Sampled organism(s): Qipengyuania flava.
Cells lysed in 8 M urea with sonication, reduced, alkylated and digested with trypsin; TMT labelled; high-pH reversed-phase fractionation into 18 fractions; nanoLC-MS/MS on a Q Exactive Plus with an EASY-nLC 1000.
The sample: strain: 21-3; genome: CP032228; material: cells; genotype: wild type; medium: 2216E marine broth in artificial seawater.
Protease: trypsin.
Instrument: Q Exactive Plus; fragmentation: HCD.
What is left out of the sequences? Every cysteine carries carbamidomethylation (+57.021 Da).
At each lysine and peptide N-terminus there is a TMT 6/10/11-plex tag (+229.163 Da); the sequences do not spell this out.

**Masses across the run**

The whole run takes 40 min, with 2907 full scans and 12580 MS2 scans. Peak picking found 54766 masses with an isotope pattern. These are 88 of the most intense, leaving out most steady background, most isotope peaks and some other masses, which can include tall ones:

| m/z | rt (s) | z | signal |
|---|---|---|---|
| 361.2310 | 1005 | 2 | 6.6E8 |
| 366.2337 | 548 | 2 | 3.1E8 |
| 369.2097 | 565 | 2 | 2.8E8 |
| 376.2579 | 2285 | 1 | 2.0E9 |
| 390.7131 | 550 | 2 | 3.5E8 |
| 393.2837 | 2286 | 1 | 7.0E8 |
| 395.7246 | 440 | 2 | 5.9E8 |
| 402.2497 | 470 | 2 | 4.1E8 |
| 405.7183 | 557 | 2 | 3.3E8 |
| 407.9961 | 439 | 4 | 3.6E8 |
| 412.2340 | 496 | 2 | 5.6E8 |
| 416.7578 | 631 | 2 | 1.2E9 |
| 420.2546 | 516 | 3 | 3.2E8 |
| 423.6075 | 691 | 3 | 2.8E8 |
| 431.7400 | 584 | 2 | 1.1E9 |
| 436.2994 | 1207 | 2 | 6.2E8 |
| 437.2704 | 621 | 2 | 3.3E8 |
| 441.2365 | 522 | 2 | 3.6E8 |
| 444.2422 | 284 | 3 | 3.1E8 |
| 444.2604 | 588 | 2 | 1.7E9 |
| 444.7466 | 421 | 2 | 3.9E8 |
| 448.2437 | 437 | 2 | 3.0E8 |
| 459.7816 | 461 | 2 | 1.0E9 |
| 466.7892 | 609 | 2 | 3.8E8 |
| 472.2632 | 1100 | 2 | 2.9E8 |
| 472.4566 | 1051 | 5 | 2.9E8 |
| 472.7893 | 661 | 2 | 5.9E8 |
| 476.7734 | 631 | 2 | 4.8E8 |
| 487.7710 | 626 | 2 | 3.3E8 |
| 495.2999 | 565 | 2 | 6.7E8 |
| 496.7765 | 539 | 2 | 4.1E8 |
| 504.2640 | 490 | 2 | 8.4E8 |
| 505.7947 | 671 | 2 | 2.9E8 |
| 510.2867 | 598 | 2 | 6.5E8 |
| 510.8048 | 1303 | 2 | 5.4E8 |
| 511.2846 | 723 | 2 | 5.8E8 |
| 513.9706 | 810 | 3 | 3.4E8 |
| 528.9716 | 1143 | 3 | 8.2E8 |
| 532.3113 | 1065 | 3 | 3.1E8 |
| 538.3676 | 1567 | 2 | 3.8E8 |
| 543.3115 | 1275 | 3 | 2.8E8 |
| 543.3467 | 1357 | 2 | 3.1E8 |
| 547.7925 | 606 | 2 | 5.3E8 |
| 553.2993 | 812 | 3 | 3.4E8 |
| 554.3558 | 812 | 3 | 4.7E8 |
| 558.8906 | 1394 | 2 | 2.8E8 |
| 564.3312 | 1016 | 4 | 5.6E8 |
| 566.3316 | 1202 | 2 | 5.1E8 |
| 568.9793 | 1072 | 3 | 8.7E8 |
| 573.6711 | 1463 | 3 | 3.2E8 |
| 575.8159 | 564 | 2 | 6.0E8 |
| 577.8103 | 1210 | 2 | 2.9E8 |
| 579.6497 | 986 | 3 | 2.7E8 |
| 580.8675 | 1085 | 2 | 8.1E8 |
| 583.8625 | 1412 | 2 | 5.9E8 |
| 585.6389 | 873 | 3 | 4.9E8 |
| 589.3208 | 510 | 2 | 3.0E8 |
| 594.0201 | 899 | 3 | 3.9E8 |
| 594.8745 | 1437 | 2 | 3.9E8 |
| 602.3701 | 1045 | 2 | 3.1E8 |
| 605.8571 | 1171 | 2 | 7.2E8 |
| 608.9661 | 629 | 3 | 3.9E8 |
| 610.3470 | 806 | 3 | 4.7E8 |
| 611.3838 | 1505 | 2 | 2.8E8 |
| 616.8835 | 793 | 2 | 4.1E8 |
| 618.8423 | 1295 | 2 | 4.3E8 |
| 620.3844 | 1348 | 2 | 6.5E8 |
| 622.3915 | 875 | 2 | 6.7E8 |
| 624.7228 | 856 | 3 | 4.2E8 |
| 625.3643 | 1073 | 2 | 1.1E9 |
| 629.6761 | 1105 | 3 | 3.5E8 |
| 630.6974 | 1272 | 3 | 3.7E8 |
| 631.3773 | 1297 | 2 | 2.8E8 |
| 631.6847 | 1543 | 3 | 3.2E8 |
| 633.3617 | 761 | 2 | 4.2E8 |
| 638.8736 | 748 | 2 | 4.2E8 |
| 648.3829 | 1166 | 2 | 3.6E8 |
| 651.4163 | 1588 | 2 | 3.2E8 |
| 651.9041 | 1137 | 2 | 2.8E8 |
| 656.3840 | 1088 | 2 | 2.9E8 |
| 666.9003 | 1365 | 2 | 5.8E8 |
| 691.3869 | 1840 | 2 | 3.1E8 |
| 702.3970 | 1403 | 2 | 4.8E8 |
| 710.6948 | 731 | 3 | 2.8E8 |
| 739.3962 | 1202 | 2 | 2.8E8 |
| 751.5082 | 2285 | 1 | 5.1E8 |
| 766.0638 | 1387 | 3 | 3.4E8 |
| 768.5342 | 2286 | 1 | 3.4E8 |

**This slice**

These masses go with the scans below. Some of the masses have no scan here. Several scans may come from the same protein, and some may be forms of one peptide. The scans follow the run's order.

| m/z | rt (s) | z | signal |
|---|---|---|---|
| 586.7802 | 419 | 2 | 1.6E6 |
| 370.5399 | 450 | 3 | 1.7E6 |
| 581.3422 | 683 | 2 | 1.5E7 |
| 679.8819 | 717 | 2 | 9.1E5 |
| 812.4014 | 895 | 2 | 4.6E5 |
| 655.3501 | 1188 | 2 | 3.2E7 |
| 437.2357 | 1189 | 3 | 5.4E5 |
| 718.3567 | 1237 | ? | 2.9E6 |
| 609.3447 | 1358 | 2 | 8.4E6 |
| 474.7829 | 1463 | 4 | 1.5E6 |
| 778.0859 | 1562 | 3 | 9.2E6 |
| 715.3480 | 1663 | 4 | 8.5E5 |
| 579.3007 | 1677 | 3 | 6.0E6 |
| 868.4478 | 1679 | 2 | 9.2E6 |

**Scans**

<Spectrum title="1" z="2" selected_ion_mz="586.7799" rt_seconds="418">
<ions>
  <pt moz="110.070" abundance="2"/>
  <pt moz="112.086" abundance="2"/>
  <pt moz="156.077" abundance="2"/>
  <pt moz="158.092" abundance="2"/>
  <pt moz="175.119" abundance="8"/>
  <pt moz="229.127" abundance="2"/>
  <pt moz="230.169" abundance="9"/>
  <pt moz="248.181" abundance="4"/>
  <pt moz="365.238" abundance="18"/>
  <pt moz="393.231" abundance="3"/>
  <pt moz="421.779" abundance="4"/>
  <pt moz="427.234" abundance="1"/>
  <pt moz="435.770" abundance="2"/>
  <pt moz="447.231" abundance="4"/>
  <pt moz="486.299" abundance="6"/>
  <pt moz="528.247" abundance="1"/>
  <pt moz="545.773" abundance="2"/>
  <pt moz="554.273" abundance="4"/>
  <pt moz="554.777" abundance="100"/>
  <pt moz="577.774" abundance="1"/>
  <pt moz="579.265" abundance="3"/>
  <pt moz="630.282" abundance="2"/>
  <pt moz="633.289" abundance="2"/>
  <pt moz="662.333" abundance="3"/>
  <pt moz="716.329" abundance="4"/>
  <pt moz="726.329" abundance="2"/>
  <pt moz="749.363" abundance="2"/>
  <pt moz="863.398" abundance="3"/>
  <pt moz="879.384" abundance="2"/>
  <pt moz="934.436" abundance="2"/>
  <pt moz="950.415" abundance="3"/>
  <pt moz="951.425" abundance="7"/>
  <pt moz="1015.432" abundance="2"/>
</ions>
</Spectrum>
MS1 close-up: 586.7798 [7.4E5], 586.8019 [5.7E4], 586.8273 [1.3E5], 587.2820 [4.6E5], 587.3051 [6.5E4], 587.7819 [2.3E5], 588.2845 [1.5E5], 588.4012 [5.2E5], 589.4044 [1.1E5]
Peptide candidates:
1. YM(ox)GESNAR, almost certain, 99%
Ions assigned: 554.78 -> p-CH4SO++, 365.24 -> a1, 230.17 -> whole tag, 175.12 -> y1, 447.23 -> y4, 716.33 -> y7-CH4SO, 662.33 -> b4-CH4SO, 393.23 -> b1, 749.36 -> b5-CH4SO, 158.09 -> y1-NH3, 934.44 -> b7-CH4SO, 229.13 -> y2-NH3, 726.33 -> b4, 633.29 -> y6, 112.09 -> imm(R-NH3), 577.77 -> p-H2O++

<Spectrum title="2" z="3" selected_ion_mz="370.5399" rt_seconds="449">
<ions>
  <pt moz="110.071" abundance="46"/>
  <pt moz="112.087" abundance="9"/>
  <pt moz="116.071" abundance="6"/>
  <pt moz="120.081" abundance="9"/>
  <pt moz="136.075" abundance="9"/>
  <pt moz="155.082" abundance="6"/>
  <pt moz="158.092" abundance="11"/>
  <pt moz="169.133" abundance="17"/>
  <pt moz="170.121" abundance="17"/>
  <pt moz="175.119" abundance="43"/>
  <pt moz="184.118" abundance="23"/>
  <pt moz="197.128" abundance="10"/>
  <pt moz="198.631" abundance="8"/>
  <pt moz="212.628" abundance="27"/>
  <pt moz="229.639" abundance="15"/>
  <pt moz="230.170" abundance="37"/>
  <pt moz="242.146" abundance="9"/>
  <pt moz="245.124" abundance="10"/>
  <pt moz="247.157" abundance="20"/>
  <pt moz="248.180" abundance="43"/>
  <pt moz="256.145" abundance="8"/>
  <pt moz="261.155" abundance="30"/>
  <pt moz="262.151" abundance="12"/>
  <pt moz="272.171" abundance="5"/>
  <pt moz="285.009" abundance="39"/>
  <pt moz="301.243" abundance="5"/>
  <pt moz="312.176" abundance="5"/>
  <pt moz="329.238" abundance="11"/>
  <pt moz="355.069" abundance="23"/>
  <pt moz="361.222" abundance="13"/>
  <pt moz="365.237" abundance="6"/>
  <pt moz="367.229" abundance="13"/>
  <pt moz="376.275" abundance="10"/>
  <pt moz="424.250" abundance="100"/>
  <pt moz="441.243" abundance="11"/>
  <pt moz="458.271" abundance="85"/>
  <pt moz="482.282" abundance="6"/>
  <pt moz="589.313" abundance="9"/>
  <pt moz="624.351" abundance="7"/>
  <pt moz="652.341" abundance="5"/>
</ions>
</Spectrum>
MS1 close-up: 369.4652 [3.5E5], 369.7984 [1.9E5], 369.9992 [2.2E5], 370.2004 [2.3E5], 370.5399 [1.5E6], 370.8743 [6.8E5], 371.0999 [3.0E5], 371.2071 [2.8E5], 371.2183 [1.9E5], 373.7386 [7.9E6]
Peptide candidates:
1. HGPMPVSR, almost certain, 99%
Ions assigned: 424.25 -> b2, 458.27 -> y4, 110.07 -> imm(H), 175.12 -> y1, 230.17 -> whole tag, 261.16 -> b3++, 212.63 -> b2++, 184.12 -> b1++, 169.13 -> internal PV-CO, 229.64 -> y4++, 367.23 -> b1, 361.22 -> y3, 262.15 -> y2, 158.09 -> y1-NH3, 441.24 -> y4-NH3, 197.13 -> internal PV, 245.12 -> y2-NH3, 589.31 -> y5, 112.09 -> imm(R-NH3), 624.35 -> a4, 155.08 -> internal GP, 652.34 -> b4

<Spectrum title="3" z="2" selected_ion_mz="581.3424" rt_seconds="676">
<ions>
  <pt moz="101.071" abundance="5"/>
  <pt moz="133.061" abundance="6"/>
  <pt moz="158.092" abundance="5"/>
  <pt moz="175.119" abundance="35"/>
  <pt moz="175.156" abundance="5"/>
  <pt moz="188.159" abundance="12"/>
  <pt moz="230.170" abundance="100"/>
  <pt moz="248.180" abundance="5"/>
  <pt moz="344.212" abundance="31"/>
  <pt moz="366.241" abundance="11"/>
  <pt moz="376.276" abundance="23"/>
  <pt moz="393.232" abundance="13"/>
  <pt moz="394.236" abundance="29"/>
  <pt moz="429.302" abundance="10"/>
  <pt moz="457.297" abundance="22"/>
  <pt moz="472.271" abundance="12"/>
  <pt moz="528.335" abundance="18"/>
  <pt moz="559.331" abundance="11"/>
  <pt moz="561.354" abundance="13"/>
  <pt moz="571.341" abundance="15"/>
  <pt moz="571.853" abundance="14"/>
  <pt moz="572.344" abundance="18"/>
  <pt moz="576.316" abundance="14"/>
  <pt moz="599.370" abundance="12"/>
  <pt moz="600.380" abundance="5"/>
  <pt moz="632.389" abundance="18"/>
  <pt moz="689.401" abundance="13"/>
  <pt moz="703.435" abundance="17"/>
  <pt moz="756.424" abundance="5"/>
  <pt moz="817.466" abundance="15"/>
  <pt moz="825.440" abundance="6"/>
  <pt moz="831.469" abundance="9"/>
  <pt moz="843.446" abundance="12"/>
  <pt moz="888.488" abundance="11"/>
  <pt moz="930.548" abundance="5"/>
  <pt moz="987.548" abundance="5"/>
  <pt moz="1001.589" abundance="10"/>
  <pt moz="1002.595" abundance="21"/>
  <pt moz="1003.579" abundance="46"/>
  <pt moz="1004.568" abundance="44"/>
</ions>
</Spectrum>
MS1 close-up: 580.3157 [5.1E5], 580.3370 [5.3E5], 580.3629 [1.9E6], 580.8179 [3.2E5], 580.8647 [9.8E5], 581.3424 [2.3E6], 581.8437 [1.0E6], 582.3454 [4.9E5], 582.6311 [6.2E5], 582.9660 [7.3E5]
Peptide candidates:
1. TGSTLQAVR, almost certain, 99%
Ions assigned: 230.17 -> whole tag, 175.12 -> y1, 344.21 -> y6++, 572.34 -> p-H2O++, 817.47 -> b6, 576.32 -> b4, 689.40 -> b5, 888.49 -> b7, 831.47 -> y8, 756.42 -> y7-H2O, 158.09 -> y1-NH3, 987.55 -> b8, 101.07 -> imm(Q)
Further peaks fit a co-eluting peptide: NLAAGQK (2+), giving 376.28 -> y1, 457.30 -> b2, 528.34 -> b3, 561.35 -> y3, 599.37 -> b4, 632.39 -> y4

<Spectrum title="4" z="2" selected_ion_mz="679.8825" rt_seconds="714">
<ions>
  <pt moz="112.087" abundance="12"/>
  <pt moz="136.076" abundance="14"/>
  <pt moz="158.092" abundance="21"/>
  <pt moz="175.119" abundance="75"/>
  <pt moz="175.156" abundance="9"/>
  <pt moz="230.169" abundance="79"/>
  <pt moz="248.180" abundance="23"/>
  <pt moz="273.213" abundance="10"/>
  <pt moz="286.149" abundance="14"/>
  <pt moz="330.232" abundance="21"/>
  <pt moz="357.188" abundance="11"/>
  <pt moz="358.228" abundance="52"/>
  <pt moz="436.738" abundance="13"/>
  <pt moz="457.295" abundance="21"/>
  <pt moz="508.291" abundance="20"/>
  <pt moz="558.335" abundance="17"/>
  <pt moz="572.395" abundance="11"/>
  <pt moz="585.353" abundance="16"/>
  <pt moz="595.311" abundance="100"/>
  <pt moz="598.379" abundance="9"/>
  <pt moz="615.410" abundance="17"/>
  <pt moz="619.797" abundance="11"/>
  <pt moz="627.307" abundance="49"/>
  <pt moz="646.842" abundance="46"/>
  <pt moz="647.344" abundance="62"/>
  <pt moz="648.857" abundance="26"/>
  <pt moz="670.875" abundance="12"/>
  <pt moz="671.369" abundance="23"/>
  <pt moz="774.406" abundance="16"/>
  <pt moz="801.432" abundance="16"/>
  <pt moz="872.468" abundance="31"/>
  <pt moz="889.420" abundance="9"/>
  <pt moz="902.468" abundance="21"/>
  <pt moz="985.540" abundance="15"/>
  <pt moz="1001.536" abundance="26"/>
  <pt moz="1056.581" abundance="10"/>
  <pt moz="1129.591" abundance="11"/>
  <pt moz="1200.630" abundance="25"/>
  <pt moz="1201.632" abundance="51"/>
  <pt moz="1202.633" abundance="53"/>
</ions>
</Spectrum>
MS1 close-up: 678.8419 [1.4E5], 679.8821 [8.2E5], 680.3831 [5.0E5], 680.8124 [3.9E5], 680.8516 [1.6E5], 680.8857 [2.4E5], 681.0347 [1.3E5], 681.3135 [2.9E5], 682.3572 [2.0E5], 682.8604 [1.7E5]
Peptide candidates:
1. QVQSEALAGAR, almost certain, 99%
Ions assigned: 230.17 -> whole tag, 175.12 -> y1, 358.23 -> b1, 872.47 -> b6, 1001.54 -> y10, 671.37 -> p-NH3++, 158.09 -> y1-NH3, 457.30 -> b2, 902.47 -> y9, 330.23 -> a1, 558.34 -> y6, 774.41 -> y8, 801.43 -> b5, 585.35 -> b3, 985.54 -> b7, 286.15 -> y3-NH3, 670.88 -> p-H2O++, 112.09 -> imm(R-NH3), 357.19 -> y4-NH3, 1056.58 -> b8

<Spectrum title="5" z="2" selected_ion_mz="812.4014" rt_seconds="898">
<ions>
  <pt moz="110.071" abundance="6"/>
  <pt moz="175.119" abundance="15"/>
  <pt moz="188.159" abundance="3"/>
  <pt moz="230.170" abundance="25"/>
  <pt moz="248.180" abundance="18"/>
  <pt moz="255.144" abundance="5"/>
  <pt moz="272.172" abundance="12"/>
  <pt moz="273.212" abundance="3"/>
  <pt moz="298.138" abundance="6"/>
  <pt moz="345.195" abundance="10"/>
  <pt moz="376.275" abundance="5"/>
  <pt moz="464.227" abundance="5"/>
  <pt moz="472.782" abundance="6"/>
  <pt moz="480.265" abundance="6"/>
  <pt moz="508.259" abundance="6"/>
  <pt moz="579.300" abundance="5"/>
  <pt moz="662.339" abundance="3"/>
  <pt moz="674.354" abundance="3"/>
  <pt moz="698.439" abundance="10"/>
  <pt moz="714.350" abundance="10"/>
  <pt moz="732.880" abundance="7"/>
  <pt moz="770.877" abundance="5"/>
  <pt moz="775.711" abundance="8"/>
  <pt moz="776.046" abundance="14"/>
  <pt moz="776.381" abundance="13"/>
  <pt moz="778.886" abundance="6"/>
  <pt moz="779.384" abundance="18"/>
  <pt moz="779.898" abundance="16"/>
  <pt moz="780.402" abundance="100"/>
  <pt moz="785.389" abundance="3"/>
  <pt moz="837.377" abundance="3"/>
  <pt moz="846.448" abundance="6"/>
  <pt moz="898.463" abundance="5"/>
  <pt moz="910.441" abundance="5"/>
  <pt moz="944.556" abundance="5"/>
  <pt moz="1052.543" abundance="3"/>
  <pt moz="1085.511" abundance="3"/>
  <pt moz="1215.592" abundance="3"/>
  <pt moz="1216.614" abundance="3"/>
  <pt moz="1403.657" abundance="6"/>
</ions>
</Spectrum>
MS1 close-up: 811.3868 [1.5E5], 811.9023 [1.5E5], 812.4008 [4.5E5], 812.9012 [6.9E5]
Peptide candidates:
1. DYAM(ox)LAPAGGQER, almost certain, 99%
Ions assigned: 780.40 -> p-CH4SO++, 230.17 -> whole tag, 175.12 -> y1, 714.35 -> y7, 345.20 -> b1, 846.45 -> b6-CH4SO, 480.27 -> a2, 508.26 -> b2, 910.44 -> b6, 579.30 -> b3, 898.46 -> y9, 1052.54 -> y11-CH4SO, 785.39 -> y8

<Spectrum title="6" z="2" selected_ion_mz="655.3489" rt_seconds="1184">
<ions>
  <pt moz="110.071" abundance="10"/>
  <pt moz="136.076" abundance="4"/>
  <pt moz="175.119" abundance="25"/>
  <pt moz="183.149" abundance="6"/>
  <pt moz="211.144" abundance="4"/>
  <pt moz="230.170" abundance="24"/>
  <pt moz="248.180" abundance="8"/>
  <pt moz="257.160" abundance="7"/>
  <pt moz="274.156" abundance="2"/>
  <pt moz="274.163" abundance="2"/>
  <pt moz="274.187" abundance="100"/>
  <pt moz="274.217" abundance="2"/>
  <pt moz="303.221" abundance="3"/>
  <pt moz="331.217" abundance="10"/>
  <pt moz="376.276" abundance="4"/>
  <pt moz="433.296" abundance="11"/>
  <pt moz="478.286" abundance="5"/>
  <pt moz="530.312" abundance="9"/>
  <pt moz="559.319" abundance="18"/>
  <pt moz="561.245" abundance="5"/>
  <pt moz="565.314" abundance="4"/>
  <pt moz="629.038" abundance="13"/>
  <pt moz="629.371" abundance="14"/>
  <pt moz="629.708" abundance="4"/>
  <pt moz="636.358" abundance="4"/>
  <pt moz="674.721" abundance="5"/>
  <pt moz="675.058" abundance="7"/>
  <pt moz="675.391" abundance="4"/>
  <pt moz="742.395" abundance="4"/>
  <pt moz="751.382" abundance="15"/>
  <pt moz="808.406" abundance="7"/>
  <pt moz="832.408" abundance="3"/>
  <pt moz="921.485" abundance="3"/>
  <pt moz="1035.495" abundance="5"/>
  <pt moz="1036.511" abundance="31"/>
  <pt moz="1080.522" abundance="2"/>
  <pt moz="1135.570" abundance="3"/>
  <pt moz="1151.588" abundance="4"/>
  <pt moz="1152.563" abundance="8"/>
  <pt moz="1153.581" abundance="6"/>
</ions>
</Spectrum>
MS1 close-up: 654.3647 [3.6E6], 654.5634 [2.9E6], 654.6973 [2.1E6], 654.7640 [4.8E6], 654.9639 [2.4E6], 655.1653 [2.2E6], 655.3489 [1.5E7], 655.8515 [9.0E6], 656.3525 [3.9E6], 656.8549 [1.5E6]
Peptide candidates:
1. TFSADGLDVR, almost certain, 99%
Ions assigned: 274.19 -> y2, 1036.51 -> b8, 175.12 -> y1, 230.17 -> whole tag, 559.32 -> y5, 751.38 -> b5, 331.22 -> b1, 257.16 -> y2-NH3, 808.41 -> b6, 478.29 -> b2, 565.31 -> b3, 636.36 -> b4, 921.49 -> b7, 1135.57 -> b9, 832.41 -> y8, 303.22 -> a1

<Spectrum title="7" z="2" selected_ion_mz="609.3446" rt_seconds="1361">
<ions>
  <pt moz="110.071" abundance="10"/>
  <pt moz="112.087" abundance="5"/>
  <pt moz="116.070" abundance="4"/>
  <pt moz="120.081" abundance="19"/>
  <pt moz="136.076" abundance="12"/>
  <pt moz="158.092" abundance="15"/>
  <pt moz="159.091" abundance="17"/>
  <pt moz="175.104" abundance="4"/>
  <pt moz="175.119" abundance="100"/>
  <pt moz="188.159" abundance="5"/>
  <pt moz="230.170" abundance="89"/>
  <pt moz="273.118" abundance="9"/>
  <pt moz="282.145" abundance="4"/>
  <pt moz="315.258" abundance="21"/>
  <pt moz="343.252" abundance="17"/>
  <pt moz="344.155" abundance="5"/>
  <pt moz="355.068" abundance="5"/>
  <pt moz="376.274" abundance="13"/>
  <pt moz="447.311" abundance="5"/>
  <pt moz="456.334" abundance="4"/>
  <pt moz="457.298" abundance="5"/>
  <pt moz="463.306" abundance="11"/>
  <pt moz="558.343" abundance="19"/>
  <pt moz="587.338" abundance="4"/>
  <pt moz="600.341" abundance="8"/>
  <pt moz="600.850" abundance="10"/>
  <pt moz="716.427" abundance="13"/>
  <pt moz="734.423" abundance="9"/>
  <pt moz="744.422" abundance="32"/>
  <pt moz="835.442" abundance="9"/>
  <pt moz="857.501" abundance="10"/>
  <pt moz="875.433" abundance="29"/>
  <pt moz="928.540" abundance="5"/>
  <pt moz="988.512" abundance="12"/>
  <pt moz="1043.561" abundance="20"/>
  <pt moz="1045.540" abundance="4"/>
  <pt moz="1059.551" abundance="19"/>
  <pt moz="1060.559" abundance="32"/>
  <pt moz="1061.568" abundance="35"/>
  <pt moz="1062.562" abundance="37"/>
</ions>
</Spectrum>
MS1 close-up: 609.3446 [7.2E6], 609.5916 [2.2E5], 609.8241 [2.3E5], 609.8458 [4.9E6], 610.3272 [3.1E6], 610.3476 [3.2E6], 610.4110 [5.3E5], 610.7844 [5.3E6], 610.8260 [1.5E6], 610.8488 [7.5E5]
Peptide candidates:
1. IGGTWLADR, almost certain, 99%
Ions assigned: 175.12 -> y1, 230.17 -> whole tag, 744.42 -> b5, 875.43 -> y8, 315.26 -> a1, 1043.56 -> b8, 558.34 -> b4, 159.09 -> imm(W), 343.25 -> b1, 158.09 -> y1-NH3, 716.43 -> a5, 857.50 -> b6, 273.12 -> y2-NH3, 600.34 -> p-H2O++, 344.16 -> y3-NH3, 112.09 -> imm(R-NH3), 457.30 -> b3, 928.54 -> b7

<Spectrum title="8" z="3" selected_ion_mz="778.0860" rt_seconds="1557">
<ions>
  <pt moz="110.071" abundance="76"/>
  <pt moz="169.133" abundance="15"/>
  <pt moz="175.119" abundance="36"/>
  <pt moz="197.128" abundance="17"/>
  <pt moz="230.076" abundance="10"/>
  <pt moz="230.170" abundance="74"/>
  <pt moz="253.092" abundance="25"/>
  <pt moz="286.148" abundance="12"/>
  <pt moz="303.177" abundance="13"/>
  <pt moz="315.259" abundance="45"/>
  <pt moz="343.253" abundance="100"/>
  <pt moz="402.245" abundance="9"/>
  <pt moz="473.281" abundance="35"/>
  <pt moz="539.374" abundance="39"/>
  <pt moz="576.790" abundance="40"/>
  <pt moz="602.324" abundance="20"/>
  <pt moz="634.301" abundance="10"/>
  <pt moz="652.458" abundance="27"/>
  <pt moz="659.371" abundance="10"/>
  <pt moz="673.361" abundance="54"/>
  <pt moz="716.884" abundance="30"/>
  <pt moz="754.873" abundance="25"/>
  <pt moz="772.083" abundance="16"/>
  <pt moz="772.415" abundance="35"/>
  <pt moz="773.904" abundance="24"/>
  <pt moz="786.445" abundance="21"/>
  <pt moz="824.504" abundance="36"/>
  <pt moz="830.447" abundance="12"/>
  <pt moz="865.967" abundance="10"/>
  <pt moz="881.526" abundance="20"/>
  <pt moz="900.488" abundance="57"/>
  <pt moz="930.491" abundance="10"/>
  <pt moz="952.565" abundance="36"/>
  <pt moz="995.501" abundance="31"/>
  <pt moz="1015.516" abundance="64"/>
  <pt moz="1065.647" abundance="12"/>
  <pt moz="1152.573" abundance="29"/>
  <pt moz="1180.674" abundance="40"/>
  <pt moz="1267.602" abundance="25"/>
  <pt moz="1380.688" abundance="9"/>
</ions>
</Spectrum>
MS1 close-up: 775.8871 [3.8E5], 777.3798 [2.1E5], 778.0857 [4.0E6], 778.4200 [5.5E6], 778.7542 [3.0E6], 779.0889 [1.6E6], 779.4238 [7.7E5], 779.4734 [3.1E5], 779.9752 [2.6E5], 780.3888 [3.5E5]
Peptide candidates:
1. LPVLGDGALDHDNLAEAVQR, almost certain, 99%
Ions assigned: 343.25 -> b1, 110.07 -> imm(H), 230.17 -> whole tag, 1015.52 -> y9, 900.49 -> y8, 673.36 -> y6, 315.26 -> a1, 576.79 -> y10++, 1180.67 -> b10, 539.37 -> b3, 952.57 -> b8, 175.12 -> y1, 824.50 -> b6, 473.28 -> y4, 772.42 -> p-NH3+++, 995.50 -> y19++, 716.88 -> b12++, 1152.57 -> y10, 652.46 -> b4, 253.09 -> internal DH, 754.87 -> y14++, 1267.60 -> y11, 773.90 -> b13++, 786.45 -> y7, 881.53 -> b7, 602.32 -> y5, 197.13 -> internal PV, 772.08 -> p-H2O+++, 169.13 -> internal PV-CO, 303.18 -> y2, 830.45 -> b14++, 286.15 -> y2-NH3, 1065.65 -> b9, 865.97 -> b15++, 659.37 -> b11++, 930.49 -> b16++, 230.08 -> internal DN, 634.30 -> y11++, 1380.69 -> y12, 402.25 -> y3

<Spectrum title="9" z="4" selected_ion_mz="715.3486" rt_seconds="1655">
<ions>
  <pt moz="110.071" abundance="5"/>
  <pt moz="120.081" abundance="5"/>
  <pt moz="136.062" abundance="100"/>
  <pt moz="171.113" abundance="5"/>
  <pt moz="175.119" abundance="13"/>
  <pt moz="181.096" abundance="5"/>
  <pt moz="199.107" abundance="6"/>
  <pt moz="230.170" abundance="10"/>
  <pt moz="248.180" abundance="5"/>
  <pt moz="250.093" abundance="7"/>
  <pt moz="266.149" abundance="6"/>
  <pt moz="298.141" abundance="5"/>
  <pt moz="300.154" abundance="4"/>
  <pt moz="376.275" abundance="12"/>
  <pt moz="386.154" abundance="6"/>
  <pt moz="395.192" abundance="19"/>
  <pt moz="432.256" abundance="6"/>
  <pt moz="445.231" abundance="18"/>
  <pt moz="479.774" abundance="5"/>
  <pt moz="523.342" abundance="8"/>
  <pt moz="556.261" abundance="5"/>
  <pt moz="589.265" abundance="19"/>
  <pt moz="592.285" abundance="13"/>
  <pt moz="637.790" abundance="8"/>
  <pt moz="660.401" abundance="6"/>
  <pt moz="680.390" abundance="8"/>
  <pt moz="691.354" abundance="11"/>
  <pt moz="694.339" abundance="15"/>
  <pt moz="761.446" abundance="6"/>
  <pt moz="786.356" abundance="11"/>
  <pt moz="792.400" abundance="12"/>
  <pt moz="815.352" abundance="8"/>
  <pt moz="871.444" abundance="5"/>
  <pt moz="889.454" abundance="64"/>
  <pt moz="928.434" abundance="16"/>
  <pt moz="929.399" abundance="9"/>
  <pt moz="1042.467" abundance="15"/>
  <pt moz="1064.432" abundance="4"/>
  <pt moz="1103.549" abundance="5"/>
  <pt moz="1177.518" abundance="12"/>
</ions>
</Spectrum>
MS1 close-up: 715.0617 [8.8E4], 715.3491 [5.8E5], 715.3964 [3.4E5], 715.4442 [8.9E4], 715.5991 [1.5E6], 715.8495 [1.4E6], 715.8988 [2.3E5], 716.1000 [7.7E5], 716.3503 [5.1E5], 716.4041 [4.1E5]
Peptide candidates: no confident match

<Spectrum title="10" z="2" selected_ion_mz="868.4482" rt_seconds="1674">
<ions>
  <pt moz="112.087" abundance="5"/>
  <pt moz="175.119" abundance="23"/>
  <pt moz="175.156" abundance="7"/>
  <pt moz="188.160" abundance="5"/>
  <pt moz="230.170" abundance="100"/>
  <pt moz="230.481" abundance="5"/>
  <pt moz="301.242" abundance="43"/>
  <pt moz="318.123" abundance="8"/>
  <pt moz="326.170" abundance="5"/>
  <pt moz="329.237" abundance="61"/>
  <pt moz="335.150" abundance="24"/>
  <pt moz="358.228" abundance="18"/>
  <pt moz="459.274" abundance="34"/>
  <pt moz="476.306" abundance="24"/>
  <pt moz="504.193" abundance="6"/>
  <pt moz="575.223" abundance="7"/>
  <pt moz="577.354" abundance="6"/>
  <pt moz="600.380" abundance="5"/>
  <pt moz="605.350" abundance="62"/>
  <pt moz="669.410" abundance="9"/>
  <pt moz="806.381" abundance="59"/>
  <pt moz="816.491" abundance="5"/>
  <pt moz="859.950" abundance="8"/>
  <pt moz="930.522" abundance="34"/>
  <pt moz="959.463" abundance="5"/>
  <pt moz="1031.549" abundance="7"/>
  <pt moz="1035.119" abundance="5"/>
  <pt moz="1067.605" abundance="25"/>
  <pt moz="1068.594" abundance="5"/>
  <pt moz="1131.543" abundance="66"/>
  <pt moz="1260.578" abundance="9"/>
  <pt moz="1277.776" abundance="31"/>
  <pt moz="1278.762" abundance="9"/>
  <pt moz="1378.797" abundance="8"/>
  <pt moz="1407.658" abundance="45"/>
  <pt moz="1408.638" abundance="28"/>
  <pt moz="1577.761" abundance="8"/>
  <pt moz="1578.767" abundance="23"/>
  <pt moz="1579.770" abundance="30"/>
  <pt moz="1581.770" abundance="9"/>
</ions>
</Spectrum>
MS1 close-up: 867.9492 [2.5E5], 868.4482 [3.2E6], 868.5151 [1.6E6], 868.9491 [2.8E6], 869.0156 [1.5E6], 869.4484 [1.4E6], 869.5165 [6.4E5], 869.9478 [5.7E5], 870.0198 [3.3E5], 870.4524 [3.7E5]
Peptide candidates:
1. VFEPLDTLAGECR, almost certain, 99%
Ions assigned: 230.17 -> whole tag, 1131.54 -> y10, 605.35 -> b3, 329.24 -> b1, 806.38 -> y7, 1407.66 -> y12, 301.24 -> a1, 930.52 -> b6, 476.31 -> b2, 335.15 -> y2, 175.12 -> y1, 1260.58 -> y11, 318.12 -> y2-NH3, 1031.55 -> b7, 575.22 -> y5-NH3, 577.35 -> a3, 504.19 -> y4-NH3, 112.09 -> imm(R-NH3), 326.17 -> internal PLD

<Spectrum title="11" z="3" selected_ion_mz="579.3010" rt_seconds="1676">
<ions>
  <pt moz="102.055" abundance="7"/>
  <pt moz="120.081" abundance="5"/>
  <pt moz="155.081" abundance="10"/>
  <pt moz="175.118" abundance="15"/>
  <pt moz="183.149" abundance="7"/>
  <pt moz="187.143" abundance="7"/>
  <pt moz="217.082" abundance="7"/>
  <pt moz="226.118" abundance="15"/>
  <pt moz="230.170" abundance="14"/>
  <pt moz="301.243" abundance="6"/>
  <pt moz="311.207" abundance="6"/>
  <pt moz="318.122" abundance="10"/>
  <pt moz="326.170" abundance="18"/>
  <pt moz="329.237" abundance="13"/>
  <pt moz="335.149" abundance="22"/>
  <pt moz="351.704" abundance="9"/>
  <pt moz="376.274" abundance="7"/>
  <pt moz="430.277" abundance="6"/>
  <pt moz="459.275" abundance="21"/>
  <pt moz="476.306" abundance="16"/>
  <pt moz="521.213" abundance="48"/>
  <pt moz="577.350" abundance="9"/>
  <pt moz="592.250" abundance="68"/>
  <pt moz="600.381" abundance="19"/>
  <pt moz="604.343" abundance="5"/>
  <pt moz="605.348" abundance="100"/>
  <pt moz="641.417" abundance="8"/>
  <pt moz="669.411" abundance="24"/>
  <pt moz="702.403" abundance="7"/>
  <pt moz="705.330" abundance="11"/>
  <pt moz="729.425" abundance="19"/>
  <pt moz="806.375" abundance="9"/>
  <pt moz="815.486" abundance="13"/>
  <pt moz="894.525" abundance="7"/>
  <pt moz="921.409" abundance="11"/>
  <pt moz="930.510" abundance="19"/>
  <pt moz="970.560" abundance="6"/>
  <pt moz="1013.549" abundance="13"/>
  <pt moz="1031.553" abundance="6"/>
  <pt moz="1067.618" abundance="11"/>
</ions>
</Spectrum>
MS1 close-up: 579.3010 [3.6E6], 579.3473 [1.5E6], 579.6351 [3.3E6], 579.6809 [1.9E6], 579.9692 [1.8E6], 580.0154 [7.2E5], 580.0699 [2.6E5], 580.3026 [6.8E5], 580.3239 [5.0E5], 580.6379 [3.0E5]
Same neutral mass as scan 10, in a different charge state and at about the same time. Shared peaks include scan 10's b1, b2, b3, b6, b7, y1, y2 and y7.
Peptide candidates:
1. VFEPLDTLAGECR, almost certain, 99%
Ions assigned: 605.35 -> b3, 592.25 -> y5, 521.21 -> y4, 335.15 -> y2, 930.51 -> b6, 326.17 -> internal PLD, 476.31 -> b2, 175.12 -> y1, 230.17 -> whole tag, 329.24 -> b1, 1013.55 -> b7-H2O, 815.49 -> b5, 705.33 -> y6, 921.41 -> y8, 318.12 -> y2-NH3, 806.38 -> y7, 577.35 -> a3, 702.40 -> b4, 217.08 -> internal DT, 102.06 -> imm(E), 301.24 -> a1, 1031.55 -> b7, 120.08 -> imm(F)
Further peaks fit a co-eluting peptide: QTPIPGAIEGIAALR (3+), giving 430.28 -> y4, 459.28 -> b2, 600.38 -> y6, 669.41 -> b4, 729.43 -> y7, 894.53 -> b7, 970.56 -> y10, 1067.62 -> y11

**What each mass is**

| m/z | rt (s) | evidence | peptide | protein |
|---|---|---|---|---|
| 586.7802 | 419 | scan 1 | YM(ox)GESNAR | ATP synthase subunit beta (A0A3T1CFG5) |
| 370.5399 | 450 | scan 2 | HGPMPVSR | ATP synthase subunit beta (A0A3T1CFG5) |
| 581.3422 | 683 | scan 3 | TGSTLQAVR | ATP synthase subunit beta (A0A3T1CFG5) |
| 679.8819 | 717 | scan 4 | QVQSEALAGAR | ATP synthase subunit beta (A0A3T1CFG5) |
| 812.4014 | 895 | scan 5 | DYAM(ox)LAPAGGQER | Cysteine desulfurase (A0A5P6NF74) |
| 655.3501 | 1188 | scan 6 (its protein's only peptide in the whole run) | TFSADGLDVR | histidine kinase (A0A5P6N987) (rests on one peptide) |
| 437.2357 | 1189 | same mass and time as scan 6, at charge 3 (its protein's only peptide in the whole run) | TFSADGLDVR | histidine kinase (A0A5P6N987) (rests on one peptide) |
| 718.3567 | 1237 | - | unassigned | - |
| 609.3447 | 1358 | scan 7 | IGGTWLADR | Cysteine desulfurase (A0A5P6NF74) |
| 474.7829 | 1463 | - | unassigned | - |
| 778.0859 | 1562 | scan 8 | LPVLGDGALDHDNLAEAVQR | Cysteine desulfurase (A0A5P6NF74) |
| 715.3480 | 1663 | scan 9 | unassigned | - |
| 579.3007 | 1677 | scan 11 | VFEPLDTLAGECR | Cysteine desulfurase (A0A5P6NF74) |
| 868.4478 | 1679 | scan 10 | VFEPLDTLAGECR | Cysteine desulfurase (A0A5P6NF74) |

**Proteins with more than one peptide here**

- Scans 1, 2, 3 and 4: 4 peptides of ATP synthase subunit beta (EKJ_05660, A0A3T1CFG5, Qipengyuania flava). These scans cover residues 20-35, 120-130 and 241-249 of its 362 residues.
- Scans 5, 7, 8, 10 and 11: 4 peptides of Cysteine desulfurase (D0Y83_07470, A0A5P6NF74, Qipengyuania flava). These scans cover residues 107-126, 199-211, 242-254 and 256-264 of its 353 residues.